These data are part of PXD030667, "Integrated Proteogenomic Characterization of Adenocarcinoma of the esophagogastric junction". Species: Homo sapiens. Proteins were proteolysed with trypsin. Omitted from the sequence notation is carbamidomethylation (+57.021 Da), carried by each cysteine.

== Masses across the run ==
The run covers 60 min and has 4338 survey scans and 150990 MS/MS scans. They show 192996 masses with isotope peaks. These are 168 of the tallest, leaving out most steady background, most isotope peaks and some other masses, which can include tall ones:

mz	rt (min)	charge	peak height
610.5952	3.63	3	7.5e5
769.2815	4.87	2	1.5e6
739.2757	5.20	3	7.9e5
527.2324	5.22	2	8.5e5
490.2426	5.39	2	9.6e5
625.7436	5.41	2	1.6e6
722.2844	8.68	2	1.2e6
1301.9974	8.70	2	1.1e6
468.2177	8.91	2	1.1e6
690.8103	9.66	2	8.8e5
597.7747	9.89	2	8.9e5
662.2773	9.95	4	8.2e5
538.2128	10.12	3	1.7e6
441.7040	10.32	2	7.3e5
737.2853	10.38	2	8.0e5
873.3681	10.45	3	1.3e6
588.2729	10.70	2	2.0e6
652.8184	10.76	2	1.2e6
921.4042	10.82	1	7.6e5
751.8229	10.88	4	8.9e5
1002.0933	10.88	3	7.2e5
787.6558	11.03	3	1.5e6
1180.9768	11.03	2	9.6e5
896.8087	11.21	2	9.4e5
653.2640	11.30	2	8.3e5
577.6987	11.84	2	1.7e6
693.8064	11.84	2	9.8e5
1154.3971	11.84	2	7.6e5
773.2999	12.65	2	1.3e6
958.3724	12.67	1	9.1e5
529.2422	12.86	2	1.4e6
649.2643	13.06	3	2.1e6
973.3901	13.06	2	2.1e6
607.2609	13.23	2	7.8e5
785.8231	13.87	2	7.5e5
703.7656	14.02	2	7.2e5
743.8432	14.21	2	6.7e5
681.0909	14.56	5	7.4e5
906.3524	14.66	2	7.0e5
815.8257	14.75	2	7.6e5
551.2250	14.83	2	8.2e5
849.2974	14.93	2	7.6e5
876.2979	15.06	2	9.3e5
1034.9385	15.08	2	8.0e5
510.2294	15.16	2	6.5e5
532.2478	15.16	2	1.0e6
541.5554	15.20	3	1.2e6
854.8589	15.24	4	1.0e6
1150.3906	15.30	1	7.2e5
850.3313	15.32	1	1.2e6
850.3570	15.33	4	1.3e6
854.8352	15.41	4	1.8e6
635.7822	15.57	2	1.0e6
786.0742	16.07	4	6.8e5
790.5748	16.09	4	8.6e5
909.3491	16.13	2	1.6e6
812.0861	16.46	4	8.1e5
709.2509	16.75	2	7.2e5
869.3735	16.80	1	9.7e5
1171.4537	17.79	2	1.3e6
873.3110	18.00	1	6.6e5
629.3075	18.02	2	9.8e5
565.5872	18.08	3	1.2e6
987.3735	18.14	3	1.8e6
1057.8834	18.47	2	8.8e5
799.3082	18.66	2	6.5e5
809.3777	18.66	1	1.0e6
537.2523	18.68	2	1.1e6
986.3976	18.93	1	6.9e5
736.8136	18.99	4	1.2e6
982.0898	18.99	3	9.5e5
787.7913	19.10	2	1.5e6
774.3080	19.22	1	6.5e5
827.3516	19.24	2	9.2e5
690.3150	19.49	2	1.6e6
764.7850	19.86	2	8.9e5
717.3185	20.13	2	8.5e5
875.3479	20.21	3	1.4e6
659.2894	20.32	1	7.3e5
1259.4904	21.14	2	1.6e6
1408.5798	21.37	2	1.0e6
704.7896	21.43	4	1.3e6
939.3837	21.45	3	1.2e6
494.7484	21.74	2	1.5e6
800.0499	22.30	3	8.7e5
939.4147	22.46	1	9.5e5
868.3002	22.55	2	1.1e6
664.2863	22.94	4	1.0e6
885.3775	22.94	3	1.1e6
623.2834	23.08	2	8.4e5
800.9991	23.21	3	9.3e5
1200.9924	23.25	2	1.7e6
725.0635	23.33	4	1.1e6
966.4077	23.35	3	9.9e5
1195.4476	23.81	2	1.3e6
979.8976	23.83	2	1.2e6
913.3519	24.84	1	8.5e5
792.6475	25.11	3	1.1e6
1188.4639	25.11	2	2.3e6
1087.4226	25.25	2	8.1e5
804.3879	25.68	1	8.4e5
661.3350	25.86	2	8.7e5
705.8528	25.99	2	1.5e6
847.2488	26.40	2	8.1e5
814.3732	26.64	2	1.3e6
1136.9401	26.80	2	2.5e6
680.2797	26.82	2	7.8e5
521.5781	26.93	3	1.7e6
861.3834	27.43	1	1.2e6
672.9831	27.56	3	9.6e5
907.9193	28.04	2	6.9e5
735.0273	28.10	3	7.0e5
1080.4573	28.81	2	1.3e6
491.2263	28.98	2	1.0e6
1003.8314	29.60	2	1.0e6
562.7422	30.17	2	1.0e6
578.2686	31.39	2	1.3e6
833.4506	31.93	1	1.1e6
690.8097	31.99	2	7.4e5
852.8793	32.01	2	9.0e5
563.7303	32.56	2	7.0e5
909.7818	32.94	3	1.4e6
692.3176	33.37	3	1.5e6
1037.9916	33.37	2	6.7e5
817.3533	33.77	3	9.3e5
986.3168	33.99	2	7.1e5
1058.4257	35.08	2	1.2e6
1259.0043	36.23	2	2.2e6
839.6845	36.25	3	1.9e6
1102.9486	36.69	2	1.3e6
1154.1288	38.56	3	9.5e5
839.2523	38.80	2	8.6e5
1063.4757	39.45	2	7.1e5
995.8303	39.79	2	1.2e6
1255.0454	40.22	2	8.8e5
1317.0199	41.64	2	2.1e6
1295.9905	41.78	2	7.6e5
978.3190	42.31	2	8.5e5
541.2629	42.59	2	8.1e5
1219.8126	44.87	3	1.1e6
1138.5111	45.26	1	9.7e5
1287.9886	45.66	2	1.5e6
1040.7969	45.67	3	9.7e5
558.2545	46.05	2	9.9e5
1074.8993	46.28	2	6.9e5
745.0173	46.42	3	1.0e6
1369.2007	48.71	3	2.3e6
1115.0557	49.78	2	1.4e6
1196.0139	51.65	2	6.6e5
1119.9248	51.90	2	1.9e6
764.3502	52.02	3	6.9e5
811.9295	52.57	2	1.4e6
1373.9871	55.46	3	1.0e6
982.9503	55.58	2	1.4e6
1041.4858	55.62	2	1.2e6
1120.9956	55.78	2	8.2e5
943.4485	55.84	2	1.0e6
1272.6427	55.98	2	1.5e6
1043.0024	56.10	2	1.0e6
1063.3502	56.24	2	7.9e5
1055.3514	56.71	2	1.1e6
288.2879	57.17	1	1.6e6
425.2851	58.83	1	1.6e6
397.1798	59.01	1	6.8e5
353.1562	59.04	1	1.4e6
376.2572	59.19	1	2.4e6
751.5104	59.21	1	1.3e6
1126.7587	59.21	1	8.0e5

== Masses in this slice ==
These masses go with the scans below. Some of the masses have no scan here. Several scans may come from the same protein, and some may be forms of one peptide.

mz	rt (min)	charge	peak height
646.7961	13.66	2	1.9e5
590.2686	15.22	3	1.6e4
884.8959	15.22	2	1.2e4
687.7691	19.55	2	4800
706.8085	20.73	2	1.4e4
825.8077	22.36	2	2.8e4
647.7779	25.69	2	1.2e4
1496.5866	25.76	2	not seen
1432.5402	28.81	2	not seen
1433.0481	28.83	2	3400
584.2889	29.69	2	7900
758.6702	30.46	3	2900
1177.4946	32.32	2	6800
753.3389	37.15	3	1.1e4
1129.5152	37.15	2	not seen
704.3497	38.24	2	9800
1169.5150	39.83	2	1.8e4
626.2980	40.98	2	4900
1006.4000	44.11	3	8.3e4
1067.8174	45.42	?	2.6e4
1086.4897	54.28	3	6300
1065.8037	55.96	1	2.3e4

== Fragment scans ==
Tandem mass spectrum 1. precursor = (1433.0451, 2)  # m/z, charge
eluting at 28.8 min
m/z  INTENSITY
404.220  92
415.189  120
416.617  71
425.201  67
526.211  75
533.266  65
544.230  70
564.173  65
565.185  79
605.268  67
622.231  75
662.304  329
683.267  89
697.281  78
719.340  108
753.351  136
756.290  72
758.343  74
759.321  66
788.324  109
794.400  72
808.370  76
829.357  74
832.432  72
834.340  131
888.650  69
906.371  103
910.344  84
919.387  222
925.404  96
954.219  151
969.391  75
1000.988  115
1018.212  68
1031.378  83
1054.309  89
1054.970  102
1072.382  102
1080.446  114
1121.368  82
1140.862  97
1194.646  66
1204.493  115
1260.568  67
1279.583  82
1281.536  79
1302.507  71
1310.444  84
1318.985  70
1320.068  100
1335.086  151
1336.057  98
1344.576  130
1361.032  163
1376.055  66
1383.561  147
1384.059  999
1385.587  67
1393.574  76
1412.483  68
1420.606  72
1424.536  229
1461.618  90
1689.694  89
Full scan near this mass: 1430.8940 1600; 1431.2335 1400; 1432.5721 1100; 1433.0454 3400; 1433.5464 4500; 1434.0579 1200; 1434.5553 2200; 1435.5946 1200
Putative peptide: REEEEEEEGS[+79.9663]IMN[+0.9840]GSTAEDEEQTR
How sure: outside chance, 35%
Other candidates: REEEEEEEGSIMNGS[+79.9663]TAEDEEQTR with an M+1 precursor (outside chance, 25%); REEEEEEEGS[+79.9663]IMNGSTAEDEEQTR with an M+1 precursor (outside chance, 15%); REEEEEEEGSIMNGST[+79.9663]AEDEEQTR with an M+1 precursor (outside chance, 10%)
Protein: Nexilin (NEXN, Q0ZGT2)
Peak annotations under the best match: y5 662.30, b3 415.19, y11-H2O 1204.49, y7 906.37, y3 404.22, b4 544.23, y6-H2O 759.32, y4 533.27

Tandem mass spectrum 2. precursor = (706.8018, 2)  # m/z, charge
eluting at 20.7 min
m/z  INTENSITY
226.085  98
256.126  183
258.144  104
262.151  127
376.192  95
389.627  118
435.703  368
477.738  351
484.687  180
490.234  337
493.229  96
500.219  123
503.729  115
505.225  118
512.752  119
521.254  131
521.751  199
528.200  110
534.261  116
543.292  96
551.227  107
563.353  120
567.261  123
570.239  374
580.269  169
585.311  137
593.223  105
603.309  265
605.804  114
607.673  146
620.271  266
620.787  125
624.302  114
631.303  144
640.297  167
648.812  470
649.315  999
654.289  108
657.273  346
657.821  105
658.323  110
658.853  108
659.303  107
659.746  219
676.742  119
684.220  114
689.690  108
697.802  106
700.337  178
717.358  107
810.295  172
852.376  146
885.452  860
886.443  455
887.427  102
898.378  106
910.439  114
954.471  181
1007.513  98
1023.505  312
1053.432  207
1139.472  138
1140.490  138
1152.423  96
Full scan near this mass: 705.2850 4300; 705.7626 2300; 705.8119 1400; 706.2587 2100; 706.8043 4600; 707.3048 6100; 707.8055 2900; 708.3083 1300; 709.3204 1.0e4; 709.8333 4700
Putative peptide: SSVSS[+79.9663]PANINNSR
How sure: secure, 99%
Protein: Mineralocorticoid receptor (NR3C2, P08235)
Peak annotations: y8 885.45, y10^2+ 570.24, y9-H3PO4^2+ 477.74, y4 490.23, y5 603.31, b3-H2O 256.13, y9-H3PO4 954.47, y6-NH3 700.34, b8 810.30, y10 1139.47, y5-H2O 585.31, y10-H3PO4^2+ 521.25, y2 262.15, PANINN internal 624.30, precursor-H3PO4^2+ 13C 658.32, y12-H2O^2+ 654.29, y6 717.36, precursor-H2O^2+ 697.80, precursor-H3PO4^2+ 657.82, y3 376.19

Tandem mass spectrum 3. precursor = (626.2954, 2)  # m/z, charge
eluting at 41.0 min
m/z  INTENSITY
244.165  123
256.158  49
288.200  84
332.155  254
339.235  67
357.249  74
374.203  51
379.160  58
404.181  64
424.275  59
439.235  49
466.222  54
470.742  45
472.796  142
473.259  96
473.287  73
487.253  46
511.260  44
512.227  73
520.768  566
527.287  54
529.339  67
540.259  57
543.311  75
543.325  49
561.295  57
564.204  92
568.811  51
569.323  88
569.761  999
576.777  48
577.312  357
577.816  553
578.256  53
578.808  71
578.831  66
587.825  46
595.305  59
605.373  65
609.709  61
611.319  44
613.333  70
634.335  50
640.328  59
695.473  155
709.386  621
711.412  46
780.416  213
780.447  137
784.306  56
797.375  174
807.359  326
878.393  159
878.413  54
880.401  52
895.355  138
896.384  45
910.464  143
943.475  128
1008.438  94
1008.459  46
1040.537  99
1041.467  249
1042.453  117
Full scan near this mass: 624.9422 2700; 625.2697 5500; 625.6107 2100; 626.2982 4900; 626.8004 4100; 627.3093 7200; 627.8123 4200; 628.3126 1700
Putative peptide: IPYAPS[+79.9663]GEIPK
How sure: secure, 99%
Protein: UDP-glucose 6-dehydrogenase (UGDH, O60701)
Peak annotations: y10^2+ 569.76, y7-H3PO4 709.39, y10-H3PO4^2+ 520.77, precursor-H3PO4^2+ 577.31, y7 807.36, y9 1041.47, y8-H3PO4 780.42, b8-H3PO4 797.38, y8 878.39, b9-H3PO4 910.46, b8 895.36, y9-H3PO4 943.48, y2 244.17, y10-H3PO4 1040.54, b9 1008.44, PS[+79.9663]GEI internal 564.20, y5 543.31, y3 357.25, y9-H2O^2+ 512.23, y3-H2O 339.24, y7^2+ 404.18, b3 374.20, b6-H3PO4 611.32

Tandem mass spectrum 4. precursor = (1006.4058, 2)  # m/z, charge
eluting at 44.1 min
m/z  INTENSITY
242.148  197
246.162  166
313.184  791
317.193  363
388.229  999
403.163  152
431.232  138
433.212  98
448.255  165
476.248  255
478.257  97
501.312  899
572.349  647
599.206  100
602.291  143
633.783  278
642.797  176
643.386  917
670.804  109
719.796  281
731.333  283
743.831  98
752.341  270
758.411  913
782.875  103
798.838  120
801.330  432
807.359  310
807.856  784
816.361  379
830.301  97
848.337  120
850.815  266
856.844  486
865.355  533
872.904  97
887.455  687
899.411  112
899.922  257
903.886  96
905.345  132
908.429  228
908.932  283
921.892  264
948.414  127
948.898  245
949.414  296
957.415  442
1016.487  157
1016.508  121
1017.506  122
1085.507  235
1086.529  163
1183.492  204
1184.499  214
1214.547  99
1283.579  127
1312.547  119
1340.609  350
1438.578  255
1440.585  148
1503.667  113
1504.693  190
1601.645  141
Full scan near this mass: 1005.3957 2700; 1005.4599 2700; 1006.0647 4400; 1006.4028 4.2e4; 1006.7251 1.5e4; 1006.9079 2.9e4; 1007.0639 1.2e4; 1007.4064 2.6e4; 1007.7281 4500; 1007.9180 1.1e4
Putative peptide: no reliable match

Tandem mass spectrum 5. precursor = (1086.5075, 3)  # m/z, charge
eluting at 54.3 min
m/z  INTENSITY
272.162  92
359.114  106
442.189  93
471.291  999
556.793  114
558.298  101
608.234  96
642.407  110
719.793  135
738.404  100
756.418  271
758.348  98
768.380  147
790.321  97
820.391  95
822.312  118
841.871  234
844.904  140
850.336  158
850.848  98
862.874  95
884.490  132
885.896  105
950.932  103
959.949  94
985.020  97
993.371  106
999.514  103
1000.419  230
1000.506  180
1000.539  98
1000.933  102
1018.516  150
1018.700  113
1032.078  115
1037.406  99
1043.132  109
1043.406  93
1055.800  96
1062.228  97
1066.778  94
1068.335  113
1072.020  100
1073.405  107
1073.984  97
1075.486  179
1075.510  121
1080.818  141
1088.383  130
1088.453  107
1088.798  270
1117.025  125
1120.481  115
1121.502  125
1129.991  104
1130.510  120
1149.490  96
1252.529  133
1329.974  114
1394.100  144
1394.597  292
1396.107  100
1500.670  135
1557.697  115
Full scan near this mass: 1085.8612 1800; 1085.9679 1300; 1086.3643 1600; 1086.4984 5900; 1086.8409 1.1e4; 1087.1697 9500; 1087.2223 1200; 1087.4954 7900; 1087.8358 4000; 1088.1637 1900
Putative peptide: KVTSS[+79.9663]PITSEEESNLSNDFIDENGLPINK
How sure: outside chance, 35%
Other candidates: KVTS[+79.9663]SPITSEEESNLSNDFIDENGLPINK (outside chance, 10%)
Same sequence; the site is what is uncertain.
Protein: Nucleosome-remodeling factor subunit BPTF (BPTF, Q12830), if the peptide is right
Peak annotations under the best match: y4 471.29, b25^2+ 13C 1394.60, b15^2+ 841.87, b25^2+ 1394.10, precursor-NH3^3+ 1080.82, y15^2+ 844.90, b13-NH3^2+ 719.79, y8 884.49, b20-NH3^2+ 1121.50, y20-NH3^2+ 1130.51, y10^2+ 556.79, DEN internal 359.11, b20^2+ 1129.99, b18-H3PO4^2+ 950.93, y9 999.51, y7-NH3 738.40

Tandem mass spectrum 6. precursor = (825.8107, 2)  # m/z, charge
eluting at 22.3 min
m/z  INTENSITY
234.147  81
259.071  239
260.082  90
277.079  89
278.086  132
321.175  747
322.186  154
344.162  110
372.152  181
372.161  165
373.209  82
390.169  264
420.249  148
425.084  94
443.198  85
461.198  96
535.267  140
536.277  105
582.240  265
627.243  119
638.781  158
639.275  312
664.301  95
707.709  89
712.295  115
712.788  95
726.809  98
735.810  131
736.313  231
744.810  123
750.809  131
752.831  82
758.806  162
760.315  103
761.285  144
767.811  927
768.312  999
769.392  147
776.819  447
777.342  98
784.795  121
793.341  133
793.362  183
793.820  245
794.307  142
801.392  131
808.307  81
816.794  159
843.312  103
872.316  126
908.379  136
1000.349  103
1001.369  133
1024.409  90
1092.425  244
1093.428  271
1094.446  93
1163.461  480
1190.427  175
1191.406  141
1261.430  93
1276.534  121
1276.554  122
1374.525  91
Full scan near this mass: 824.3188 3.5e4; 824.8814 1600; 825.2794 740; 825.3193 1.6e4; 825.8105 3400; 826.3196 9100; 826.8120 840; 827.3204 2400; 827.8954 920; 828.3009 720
Putative peptide: EM[+15.9949]LAS[+79.9663]DDEEDVSSK
How sure: secure, 99%
Protein: Nexilin (NEXN, Q0ZGT2)
Peak annotations: y3 321.18, y11-H3PO4 1163.46, precursor-H3PO4^2+ 776.82, y10-H3PO4 13C 1093.43, y11-H3PO4^2+ 582.24, b3 390.17, y10-H3PO4 1092.43, b2-H2O 259.07, y7 793.36, y10 1190.43, b3-H2O 372.16, precursor-H2O^2+ 816.79, y12-H3PO4^2+ 638.78, y4 420.25, y13^2+ 761.29, y5 535.27, y8 908.38, y12-H3PO4 1276.55, y13-H3PO4^2+ 712.30, b4 461.20, y11 1261.43, y12 1374.53, b4-H2O 443.20, y2 234.15

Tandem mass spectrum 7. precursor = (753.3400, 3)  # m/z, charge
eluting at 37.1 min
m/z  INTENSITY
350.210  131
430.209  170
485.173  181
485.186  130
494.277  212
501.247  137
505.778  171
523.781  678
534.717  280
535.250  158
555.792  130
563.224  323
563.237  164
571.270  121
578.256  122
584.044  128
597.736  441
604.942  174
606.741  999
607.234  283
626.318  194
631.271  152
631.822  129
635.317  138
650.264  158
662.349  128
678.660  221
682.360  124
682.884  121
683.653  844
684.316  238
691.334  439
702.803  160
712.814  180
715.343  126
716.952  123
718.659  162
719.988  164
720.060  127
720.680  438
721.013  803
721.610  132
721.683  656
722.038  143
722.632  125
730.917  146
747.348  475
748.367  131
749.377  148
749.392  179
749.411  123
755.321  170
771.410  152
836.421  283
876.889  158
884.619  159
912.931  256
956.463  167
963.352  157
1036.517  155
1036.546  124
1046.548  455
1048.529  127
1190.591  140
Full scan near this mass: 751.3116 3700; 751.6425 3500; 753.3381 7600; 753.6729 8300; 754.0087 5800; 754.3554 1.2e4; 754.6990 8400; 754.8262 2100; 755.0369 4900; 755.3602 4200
Putative peptide: S[+79.9663]HSPAHASNVGSPLSSPLSSMK
How sure: favoured, 70%
Other candidates: SHS[+79.9663]PAHASNVGSPLSSPLSSMK (outside chance, 15%)
Same sequence; the site is what is uncertain.
Protein: Mineralocorticoid receptor (NR3C2, P08235)
Peak annotations under the best match: b12^2+ 606.74, precursor-H3PO4^3+ 13C 721.01, y10^2+ 523.78, precursor-H2O^3+ 747.35, y10 1046.55, b12-H2O^2+ 597.74, precursor-H3PO4^3+ 720.68, b11^2+ 563.22, y8 836.42, b10^2+ 534.72, y7 749.39, b15^2+ 755.32, b14-H2O^2+ 702.80, y12 1190.59, b9^2+ 485.19, y6 662.35

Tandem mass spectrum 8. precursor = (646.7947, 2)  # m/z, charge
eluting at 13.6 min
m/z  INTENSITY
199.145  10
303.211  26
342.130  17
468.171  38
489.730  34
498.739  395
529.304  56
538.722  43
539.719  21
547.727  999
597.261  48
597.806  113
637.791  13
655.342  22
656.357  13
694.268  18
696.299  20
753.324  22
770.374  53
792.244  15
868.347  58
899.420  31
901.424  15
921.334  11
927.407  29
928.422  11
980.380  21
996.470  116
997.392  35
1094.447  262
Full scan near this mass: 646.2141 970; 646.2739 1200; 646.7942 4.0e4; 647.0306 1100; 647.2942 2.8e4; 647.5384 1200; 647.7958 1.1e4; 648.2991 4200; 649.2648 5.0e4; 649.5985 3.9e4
Putative peptide: VVPEDGS[+79.9663]PEKR
How sure: secure, 99%
Protein: A-kinase anchor protein 17A (AKAP17A, Q02040)
Peak annotations: y9^2+ 547.73, y9-H3PO4^2+ 498.74, y9 1094.45, y9-H3PO4 996.47, precursor-H3PO4^2+ 597.81, y7 868.35, y4 529.30, y7-H3PO4 770.37, y10^2+ 597.26, y9-H2O^2+ 538.72, y8 997.39, y8-H3PO4 899.42, y2 303.21, y6 753.32, y6-H3PO4 655.34, y8-NH3 980.38, y5 696.30, PED internal 342.13, precursor-H2O^2+ 637.79, b2 199.15

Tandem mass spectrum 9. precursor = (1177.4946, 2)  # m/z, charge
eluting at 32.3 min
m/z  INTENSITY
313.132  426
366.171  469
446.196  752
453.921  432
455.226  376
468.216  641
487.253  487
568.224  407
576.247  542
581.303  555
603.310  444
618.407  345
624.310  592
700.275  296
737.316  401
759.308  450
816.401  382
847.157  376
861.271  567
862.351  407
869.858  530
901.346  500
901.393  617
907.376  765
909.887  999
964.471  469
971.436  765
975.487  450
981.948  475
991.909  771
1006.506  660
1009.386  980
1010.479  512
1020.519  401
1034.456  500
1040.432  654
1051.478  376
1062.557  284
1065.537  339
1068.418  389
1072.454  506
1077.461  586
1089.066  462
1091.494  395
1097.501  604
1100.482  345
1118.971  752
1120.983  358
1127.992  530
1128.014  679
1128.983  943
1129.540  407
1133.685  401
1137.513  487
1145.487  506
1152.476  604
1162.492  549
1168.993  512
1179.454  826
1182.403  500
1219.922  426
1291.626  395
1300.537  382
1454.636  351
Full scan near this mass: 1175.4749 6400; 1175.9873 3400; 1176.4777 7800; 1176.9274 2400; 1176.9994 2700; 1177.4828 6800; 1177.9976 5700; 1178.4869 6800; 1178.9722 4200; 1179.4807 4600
Putative peptide: S[+79.9663]HS[+79.9663]PAHASNVGSPLSSPLSSM[+15.9949]K
How sure: uncertain, 40%
Other candidates: S[+79.9663]HSPAHASNVGS[+79.9663]PLSSPLSSM[+15.9949]K (outside chance, 15%)
Same sequence; the site is what is uncertain.
Protein: Mineralocorticoid receptor (NR3C2, P08235), if the peptide is right
Peak annotations under the best match: y4 468.22, y5 581.30, precursor-NH3^2+ 1168.99, b20-H3PO4^2+ 981.95, y10 1062.56

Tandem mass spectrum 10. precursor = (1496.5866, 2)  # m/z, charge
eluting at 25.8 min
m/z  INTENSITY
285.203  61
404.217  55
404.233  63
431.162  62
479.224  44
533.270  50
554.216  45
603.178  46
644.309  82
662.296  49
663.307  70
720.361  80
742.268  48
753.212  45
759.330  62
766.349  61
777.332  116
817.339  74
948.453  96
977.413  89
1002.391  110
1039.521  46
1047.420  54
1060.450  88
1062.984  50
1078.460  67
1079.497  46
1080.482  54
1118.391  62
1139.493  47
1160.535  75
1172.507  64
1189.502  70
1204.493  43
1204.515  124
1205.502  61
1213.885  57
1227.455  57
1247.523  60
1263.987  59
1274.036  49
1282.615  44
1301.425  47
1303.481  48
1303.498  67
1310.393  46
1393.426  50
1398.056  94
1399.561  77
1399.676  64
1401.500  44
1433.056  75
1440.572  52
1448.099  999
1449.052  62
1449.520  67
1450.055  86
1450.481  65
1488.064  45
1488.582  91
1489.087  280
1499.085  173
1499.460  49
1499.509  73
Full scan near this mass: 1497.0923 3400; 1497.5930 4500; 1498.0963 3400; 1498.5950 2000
Putative peptide: KREEEEEEEGSIMNGS[+79.9663]TAEDEEQTR
How sure: uncertain, 55%
Other candidates: KREEEEEEEGS[+79.9663]IMNGSTAEDEEQTR (outside chance, 15%); KREEEEEEEGSIMNGST[+79.9663]AEDEEQTR (outside chance, 15%)
Same sequence; the site is what is uncertain.
Protein: Nexilin (NEXN, Q0ZGT2)
Peak annotations under the best match: y11-H3PO4 1204.52, y6 777.33, y8 977.41, y9-H2O 1060.45, y9 1078.46, y6-H2O 759.33, b2 285.20, y10-H2O 1227.46, y19-H3PO4^2+ 1047.42, y4 533.27

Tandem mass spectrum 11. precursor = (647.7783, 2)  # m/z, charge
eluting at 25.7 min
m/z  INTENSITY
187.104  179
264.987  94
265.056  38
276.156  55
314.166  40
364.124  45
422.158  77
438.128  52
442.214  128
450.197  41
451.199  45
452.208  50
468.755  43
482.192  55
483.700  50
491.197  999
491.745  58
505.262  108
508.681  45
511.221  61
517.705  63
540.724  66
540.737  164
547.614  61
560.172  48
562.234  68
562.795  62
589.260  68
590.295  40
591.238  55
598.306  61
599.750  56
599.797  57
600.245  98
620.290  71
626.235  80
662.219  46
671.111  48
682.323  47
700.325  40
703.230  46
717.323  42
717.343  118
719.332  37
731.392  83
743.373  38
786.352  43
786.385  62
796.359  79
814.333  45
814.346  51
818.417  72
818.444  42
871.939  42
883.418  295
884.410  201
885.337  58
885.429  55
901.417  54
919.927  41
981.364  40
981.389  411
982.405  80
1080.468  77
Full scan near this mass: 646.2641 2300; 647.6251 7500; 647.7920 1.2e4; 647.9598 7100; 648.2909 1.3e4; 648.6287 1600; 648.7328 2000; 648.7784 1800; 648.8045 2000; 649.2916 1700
Putative peptide: DVVPS[+79.9663]PDTQEK
How sure: secure, 99%
Protein: Mineralocorticoid receptor (NR3C2, P08235)
Peak annotations: y8^2+ 491.20, y8 981.39, y8-H3PO4 883.42, y9^2+ 540.74, y8-H3PO4^2+ 442.21, y6 717.34, y4 505.26, y9 1080.47, y5 620.29, y9-H3PO4^2+ 491.75, y2 276.16, y8-H2O^2+ 482.19, VPS[+79.9663] internal 364.12, y7-H3PO4 786.35, b3 314.17, y6-NH3 700.33, PS[+79.9663] internal 265.06

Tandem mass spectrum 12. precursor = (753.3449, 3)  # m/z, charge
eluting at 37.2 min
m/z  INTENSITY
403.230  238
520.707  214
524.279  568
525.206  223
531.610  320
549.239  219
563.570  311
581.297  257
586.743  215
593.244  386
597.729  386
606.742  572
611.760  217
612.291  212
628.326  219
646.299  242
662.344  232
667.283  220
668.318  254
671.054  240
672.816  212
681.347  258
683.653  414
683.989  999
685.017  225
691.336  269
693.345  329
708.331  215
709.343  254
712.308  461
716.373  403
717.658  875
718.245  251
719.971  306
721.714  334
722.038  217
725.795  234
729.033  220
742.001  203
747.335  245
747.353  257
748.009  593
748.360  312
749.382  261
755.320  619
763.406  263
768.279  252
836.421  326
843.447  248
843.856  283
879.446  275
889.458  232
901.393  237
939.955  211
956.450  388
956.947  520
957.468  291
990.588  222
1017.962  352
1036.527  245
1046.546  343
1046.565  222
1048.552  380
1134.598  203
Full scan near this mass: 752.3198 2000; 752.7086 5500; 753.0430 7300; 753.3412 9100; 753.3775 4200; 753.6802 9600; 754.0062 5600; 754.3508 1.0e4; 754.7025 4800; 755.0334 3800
Putative peptide: S[+79.9663]HSPAHASNVGSPLSSPLSSMK
How sure: uncertain, 45%
Other candidates: SHS[+79.9663]PAHASNVGSPLSSPLSSMK (outside chance, 15%)
Same sequence; the site is what is uncertain.
Protein: Mineralocorticoid receptor (NR3C2, P08235), if the peptide is right
Peak annotations under the best match: b15^2+ 755.32, b12^2+ 606.74, b12-H2O^2+ 597.73, y10 1046.55, y14-H2O^2+ 693.35, y8 836.42, y7 749.38, b7 768.28, precursor-H2O^3+ 747.34, y6 662.34

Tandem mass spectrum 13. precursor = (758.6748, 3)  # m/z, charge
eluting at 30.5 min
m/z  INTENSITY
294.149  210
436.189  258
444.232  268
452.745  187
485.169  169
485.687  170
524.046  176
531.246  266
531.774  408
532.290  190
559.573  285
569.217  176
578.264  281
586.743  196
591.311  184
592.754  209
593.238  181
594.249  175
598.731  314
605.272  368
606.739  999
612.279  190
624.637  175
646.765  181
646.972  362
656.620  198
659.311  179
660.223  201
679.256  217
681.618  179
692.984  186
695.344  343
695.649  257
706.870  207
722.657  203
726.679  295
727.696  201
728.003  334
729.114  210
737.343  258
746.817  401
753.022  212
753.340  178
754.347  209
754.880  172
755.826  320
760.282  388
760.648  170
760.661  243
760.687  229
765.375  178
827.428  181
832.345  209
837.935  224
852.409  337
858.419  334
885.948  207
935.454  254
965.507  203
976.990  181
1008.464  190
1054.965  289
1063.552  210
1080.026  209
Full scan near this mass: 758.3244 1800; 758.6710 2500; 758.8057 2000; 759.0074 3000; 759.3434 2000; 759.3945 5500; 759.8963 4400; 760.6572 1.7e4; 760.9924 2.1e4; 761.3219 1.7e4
Putative peptide: S[+79.9663]HSPAHASNVGSPLSSPLSSM[+15.9949]K
How sure: favoured, 75%
Other candidates: SHS[+79.9663]PAHASNVGSPLSSPLSSM[+15.9949]K (outside chance, 10%)
Same sequence; the site is what is uncertain.
Protein: Mineralocorticoid receptor (NR3C2, P08235)
Peak annotations under the best match: b12^2+ 606.74, y10^2+ 531.77, b15-NH3^2+ 746.82, y8 852.41, PAHASN internal 578.26, b9-H3PO4^2+ 436.19, precursor-CH4SO^3+ 737.34, y2 294.15, y9 965.51, b13-NH3^2+ 646.77, y7 765.38

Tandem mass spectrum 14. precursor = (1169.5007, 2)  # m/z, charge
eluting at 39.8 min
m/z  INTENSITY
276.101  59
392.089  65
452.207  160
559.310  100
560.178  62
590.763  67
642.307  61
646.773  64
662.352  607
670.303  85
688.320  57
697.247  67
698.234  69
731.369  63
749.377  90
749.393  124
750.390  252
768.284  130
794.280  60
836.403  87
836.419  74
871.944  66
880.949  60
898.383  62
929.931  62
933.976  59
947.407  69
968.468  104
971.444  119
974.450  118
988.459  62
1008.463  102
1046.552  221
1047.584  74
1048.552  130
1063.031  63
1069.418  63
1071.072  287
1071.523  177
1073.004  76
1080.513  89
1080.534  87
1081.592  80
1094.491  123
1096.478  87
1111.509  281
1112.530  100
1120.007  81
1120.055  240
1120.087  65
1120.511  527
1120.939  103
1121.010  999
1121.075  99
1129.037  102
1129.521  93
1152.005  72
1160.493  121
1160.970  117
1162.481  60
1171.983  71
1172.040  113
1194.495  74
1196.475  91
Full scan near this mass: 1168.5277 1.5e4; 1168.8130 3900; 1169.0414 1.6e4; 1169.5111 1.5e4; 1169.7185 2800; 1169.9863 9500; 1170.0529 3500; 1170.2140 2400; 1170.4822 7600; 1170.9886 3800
Putative peptide: SHS[+79.9663]PAHASNVGS[+79.9663]PLSSPLSSMK
How sure: outside chance, 35%
Other candidates: S[+79.9663]HSPAHASNVGS[+79.9663]PLSSPLSSMK (outside chance, 30%); SHS[+79.9663]PAHAS[+79.9663]NVGSPLSSPLSSMK (outside chance, 15%); S[+79.9663]HSPAHAS[+79.9663]NVGSPLSSPLSSMK (outside chance, 10%)
Same sequence; the site is what is uncertain.
Protein: Mineralocorticoid receptor (NR3C2, P08235)
Peak annotations under the best match: precursor-H3PO4^2+ 13C 1121.01, y6 662.35, precursor-H3PO4^2+ 1120.51, y10 1046.55, b7 768.28, y7 749.39, precursor-H2O^2+ 1160.49, precursor-NH3^2+ 1160.97, y20-H3PO4^2+ 1008.46, b7-H3PO4 670.30, y8 836.42, b6 697.25, b3 392.09, y7-H2O 731.37, b5 560.18

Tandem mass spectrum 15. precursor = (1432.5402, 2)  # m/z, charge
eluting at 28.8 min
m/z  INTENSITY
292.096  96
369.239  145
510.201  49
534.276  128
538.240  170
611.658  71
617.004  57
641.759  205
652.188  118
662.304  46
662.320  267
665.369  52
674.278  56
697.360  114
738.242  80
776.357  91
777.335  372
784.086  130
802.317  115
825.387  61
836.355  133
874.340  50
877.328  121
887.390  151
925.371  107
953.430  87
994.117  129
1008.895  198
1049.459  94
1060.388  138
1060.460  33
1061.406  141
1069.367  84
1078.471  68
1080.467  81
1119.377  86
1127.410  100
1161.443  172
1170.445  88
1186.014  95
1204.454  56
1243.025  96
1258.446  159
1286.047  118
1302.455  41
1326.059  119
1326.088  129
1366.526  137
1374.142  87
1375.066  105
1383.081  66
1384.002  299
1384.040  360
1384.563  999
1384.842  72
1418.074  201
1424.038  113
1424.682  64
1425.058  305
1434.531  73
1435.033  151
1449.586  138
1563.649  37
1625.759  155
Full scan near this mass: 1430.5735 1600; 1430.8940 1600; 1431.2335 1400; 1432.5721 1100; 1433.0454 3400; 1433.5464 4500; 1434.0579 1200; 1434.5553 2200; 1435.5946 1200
Putative peptide: REEEEEEEGSIMNGS[+79.9663]TAEDEEQTR
How sure: favoured, 80%
Other candidates: REEEEEEEGSIMNGST[+79.9663]AEDEEQTR (outside chance, 10%)
Same sequence; the site is what is uncertain.
Protein: Nexilin (NEXN, Q0ZGT2)
Peak annotations under the best match: y6 777.34, b8 1060.39, y13-H3PO4 1449.59, b6 802.32, precursor-NH3^2+ 1424.04, y9 1078.47, b10 1204.45, y15^2+ 874.34, y5 662.30, y9-H2O 1060.46

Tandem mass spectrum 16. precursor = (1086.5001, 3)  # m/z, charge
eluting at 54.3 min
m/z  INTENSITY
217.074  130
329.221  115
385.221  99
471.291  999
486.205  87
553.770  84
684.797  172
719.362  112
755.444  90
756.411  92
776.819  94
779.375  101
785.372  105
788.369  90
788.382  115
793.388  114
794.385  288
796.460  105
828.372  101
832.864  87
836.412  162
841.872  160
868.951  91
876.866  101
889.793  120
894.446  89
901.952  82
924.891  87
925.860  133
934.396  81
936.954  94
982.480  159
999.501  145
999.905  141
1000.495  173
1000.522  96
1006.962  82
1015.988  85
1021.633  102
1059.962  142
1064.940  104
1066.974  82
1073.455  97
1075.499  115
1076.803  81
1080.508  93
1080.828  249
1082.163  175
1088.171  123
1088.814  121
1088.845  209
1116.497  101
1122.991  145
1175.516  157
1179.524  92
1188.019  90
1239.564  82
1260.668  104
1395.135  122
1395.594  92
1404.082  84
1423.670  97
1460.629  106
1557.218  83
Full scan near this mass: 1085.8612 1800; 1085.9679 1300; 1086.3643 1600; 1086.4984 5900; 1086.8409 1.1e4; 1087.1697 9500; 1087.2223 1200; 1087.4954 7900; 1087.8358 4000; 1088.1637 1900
Putative peptide: KVTSS[+79.9663]PITSEEESNLSNDFIDENGLPINK
How sure: favoured, 70%
Other candidates: KVTS[+79.9663]SPITSEEESNLSNDFIDENGLPINK (outside chance, 20%)
Same sequence; the site is what is uncertain.
Protein: Nucleosome-remodeling factor subunit BPTF (BPTF, Q12830)
Peak annotations under the best match: y4 471.29, precursor-NH3^3+ 1080.83, b12^2+ 684.80, b16-H3PO4^2+ 836.41, b15^2+ 841.87, y9-NH3 982.48, y9 999.50, b3 329.22, y14^2+ 788.38, b7 793.39, b8-H3PO4 796.46, b19-NH3^2+ 1064.94, y14-H2O^2+ 779.38, b16-NH3^2+ 876.87, b19^2+ 1073.46, b14-NH3^2+ 776.82, y17-NH3^2+ 936.95, precursor-H2O^3+ 1080.51, y7 755.44, b8 894.45, b15-H2O^2+ 832.86, y16^2+ 901.95, b11 1239.56

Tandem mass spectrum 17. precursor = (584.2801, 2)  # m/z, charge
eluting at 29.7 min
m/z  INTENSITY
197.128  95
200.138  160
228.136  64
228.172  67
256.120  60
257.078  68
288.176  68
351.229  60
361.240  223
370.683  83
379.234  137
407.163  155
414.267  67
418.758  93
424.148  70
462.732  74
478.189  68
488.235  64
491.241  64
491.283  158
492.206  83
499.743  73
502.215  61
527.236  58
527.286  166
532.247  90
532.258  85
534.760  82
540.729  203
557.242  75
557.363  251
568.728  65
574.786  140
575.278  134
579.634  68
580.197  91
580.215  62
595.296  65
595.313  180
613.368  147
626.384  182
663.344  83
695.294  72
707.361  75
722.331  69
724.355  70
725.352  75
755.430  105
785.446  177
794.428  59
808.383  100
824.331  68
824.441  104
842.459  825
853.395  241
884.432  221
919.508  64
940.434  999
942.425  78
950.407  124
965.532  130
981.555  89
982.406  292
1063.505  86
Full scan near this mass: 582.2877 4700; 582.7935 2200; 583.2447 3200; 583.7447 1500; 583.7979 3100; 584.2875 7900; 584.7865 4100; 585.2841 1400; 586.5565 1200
Putative peptide: NLSES[+79.9663]PVITK
How sure: secure, 99%
Protein: Nucleosome-remodeling factor subunit BPTF (BPTF, Q12830)
Peak annotations: y8 940.43, y8-H3PO4 842.46, y5 557.36, y7 853.40, y3 361.24, y6-H3PO4 626.38, a2 200.14, precursor-H2O^2+ 575.28, y7-H3PO4 755.43, y6 724.36, b2 228.14

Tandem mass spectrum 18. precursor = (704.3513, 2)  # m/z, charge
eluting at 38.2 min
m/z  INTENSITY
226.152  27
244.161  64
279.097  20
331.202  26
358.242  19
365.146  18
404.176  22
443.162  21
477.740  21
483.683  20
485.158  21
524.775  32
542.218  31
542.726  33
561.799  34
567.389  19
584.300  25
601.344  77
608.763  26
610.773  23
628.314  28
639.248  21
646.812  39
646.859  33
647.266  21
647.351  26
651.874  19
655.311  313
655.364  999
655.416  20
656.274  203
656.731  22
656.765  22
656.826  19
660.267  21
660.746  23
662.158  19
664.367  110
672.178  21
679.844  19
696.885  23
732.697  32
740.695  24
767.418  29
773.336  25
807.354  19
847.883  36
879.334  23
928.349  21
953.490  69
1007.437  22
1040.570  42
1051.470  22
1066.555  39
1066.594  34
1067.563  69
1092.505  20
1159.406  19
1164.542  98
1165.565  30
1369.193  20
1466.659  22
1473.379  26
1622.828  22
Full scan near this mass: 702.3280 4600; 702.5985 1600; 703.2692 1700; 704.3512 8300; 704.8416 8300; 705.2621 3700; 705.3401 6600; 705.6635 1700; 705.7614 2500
Compared with scan 3, this peptide measures about 156.11 Da heavier. Recurring here: scan 3's y2 and y7. Moved by the same mass: scan 3's b8 to 1051.47 (b9 here), b9 to 1164.54 (b10 here).
Putative peptide: RIPYAPS[+79.9663]GEIPK
How sure: probable, 90%
Protein: UDP-glucose 6-dehydrogenase (UGDH, O60701)
Peak annotations: precursor-H3PO4^2+ 655.36, b10 1164.54, b5 601.34, b9-H3PO4 953.49, y2 244.16, b10-H3PO4 1066.56, b7-H3PO4 767.42, y2-H2O 226.15, b9 1051.47, y7 807.35

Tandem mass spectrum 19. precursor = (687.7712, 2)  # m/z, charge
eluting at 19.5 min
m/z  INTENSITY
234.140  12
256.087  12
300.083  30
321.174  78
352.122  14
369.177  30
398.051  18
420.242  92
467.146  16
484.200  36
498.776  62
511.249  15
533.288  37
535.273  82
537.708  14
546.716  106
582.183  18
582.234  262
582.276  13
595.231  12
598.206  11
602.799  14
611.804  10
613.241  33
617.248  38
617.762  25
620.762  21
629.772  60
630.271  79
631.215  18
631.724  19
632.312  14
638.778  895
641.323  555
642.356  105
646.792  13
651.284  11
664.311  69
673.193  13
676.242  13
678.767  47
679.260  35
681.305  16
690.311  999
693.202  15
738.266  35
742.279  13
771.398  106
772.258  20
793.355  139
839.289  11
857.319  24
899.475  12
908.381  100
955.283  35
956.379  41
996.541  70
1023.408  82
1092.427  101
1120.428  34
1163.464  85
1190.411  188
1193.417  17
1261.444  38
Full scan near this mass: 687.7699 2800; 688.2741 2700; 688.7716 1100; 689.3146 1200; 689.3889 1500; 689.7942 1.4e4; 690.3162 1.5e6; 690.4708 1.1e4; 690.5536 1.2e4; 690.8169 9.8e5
Relative to scan 6, the neutral mass is about 276.08 Da lighter. Recurring here: that scan's y3, y4, y5, y7, y8, y10 and y11.
Putative peptide: LAS[+79.9663]DDEEDVSSK
How sure: secure, 99%
Protein: Nexilin (NEXN, Q0ZGT2)
Peak annotations: precursor-H3PO4^2+ 638.78, y11-H3PO4^2+ 582.23, y10 1190.41, y7 793.36, y10-H3PO4^2+ 546.72, y10-H3PO4 1092.43, y8 908.38, y4 420.24, y11-H3PO4 1163.46, y5 535.27, y9 1023.41, y3 321.17, y6 664.31, precursor-H2O^2+ 678.77, b9-H3PO4 956.38, y11 1261.44, b5-H3PO4 484.20, b8 955.28, precursor-NH3^2+ 679.26, b6-H3PO4 613.24, b4-H3PO4 369.18, b8-H3PO4 857.32, b5 582.18, y11^2+ 631.22, b4 467.15, b6-H2O 693.20, b3 352.12, b7-H3PO4 742.28

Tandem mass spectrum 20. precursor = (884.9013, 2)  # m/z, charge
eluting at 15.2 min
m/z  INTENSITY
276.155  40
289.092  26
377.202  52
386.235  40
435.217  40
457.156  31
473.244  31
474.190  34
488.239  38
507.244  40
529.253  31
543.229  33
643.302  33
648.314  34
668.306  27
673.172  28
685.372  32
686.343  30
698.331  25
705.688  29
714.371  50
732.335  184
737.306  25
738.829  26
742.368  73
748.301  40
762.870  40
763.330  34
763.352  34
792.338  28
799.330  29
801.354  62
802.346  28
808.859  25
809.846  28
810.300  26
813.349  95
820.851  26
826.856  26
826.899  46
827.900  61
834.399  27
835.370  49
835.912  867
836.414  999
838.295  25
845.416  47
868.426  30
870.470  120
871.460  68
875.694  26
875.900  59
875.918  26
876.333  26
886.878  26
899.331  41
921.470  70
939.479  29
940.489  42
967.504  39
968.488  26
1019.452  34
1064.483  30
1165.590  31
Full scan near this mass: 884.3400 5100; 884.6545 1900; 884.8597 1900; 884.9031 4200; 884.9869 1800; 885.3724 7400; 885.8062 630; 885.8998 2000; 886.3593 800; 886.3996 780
Putative peptide: KGDIDNVKS[+79.9663]PEETEK
How sure: secure, 99%
Protein: Nucleosome-remodeling factor subunit BPTF (BPTF, Q12830)
Peak annotations: precursor-H3PO4^2+ 13C 836.41, precursor-H3PO4^2+ 835.91, y6 732.34, b8 870.47, b7 742.37, y7-H3PO4 801.35, precursor-H2O^2+ 875.90, y3 377.20, a7 714.37, y7 899.33, y2 276.16, b14-H3PO4^2+ 762.87, y4-H2O 488.24, b9-H2O 1019.45, b6 643.30, b5 529.25, b11-H3PO4 1165.59, b9-H3PO4 939.48, y13^2+ 792.34, y14^2+ 820.85, b13-H3PO4^2+ 698.33

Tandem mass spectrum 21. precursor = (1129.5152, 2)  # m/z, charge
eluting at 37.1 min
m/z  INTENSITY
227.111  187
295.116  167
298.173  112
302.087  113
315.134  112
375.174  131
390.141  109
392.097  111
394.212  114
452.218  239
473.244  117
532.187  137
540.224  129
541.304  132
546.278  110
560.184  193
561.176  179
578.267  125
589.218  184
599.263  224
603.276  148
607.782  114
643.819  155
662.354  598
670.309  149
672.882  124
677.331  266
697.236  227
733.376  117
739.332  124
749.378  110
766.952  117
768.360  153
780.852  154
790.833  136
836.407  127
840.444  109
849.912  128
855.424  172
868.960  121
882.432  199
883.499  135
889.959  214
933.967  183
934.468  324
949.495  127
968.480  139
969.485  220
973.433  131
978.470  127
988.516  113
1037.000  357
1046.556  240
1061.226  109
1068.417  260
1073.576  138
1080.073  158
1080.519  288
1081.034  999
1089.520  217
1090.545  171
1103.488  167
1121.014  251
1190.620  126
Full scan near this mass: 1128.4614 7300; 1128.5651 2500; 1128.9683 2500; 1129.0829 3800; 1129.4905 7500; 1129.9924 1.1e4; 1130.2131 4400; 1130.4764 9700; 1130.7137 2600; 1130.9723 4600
Putative peptide: SHS[+79.9663]PAHASNVGSPLSSPLSSMK
How sure: probable, 85%
Other candidates: S[+79.9663]HSPAHASNVGSPLSSPLSSMK (outside chance, 15%)
Same sequence; the site is what is uncertain.
Protein: Mineralocorticoid receptor (NR3C2, P08235)
Peak annotations under the best match: y6 662.35, y21-H3PO4^2+ 1037.00, y19^2+ 13C 934.47, precursor-H3PO4^2+ 1080.52, b10 1068.42, precursor-NH3^2+ 1121.01, y10 1046.56, y4 452.22, b6 697.24, b6-H3PO4 599.26, b5 560.18, y19^2+ 933.97, b7-H3PO4 670.31, y20-H3PO4^2+ 968.48, a5 532.19, y17^2+ 849.91, y8 836.41, y9 949.50, y12 1190.62, PAHASN internal 578.27, SPL internal 298.17, b3 392.10, y7 749.38

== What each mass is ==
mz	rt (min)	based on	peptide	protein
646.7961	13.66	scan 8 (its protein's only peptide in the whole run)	VVPEDGS[+79.9663]PEKR	AKAP17A (rests on one peptide)
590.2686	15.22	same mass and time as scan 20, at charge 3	KGDIDNVKS[+79.9663]PEETEK	BPTF
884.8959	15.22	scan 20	KGDIDNVKS[+79.9663]PEETEK	BPTF
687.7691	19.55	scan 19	LAS[+79.9663]DDEEDVSSK	NEXN
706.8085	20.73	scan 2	SSVSS[+79.9663]PANINNSR	NR3C2
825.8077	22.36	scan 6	EM[+15.9949]LAS[+79.9663]DDEEDVSSK	NEXN
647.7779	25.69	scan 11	DVVPS[+79.9663]PDTQEK	NR3C2
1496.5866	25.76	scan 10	KREEEEEEEGSIMNGS[+79.9663]TAEDEEQTR (site uncertain)	NEXN
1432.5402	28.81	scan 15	REEEEEEEGSIMNGS[+79.9663]TAEDEEQTR (site uncertain)	NEXN
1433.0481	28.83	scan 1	REEEEEEEGS[+79.9663]IMN[+0.9840]GSTAEDEEQTR (modification uncertain)	NEXN
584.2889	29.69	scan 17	NLSES[+79.9663]PVITK	BPTF
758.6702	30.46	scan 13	S[+79.9663]HSPAHASNVGSPLSSPLSSM[+15.9949]K (site uncertain)	NR3C2
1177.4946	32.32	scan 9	S[+79.9663]HS[+79.9663]PAHASNVGSPLSSPLSSM[+15.9949]K (only a guess)	NR3C2, if the peptide is right
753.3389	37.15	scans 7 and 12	S[+79.9663]HSPAHASNVGSPLSSPLSSMK (site uncertain)	NR3C2
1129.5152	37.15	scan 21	SHS[+79.9663]PAHASNVGSPLSSPLSSMK (site uncertain)	NR3C2
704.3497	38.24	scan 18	RIPYAPS[+79.9663]GEIPK	UGDH
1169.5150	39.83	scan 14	SHS[+79.9663]PAHASNVGS[+79.9663]PLSSPLSSMK (site uncertain)	NR3C2
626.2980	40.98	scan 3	IPYAPS[+79.9663]GEIPK	UGDH
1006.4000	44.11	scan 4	not assigned	-
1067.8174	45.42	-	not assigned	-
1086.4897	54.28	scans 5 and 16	KVTSS[+79.9663]PITSEEESNLSNDFIDENGLPINK (site uncertain)	BPTF
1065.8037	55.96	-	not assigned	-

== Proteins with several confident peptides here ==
- Scans 1, 6, 10, 15 and 19: 4 peptides of Nexilin (NEXN, Q0ZGT2). These scans cover residues 76-89 and 554-578 of its 675 residues.
- Scans 2, 7, 11, 13, 14 and 21: 3 peptides of Mineralocorticoid receptor (NR3C2, P08235). These scans cover residues 248-269, 295-307 and 357-367 of its 984 residues. Scans 9 and 12 may belong here too.
- Scans 3 and 18: 2 peptides of UDP-glucose 6-dehydrogenase (UGDH, O60701). These scans cover residues 470-481 of its 494 residues.
- Scans 16, 17 and 20: 3 peptides of Nucleosome-remodeling factor subunit BPTF (BPTF, Q12830). These scans cover residues 564-578, 1227-1236 and 1669-1697 of its 3046 residues. Scan 5 may belong here too.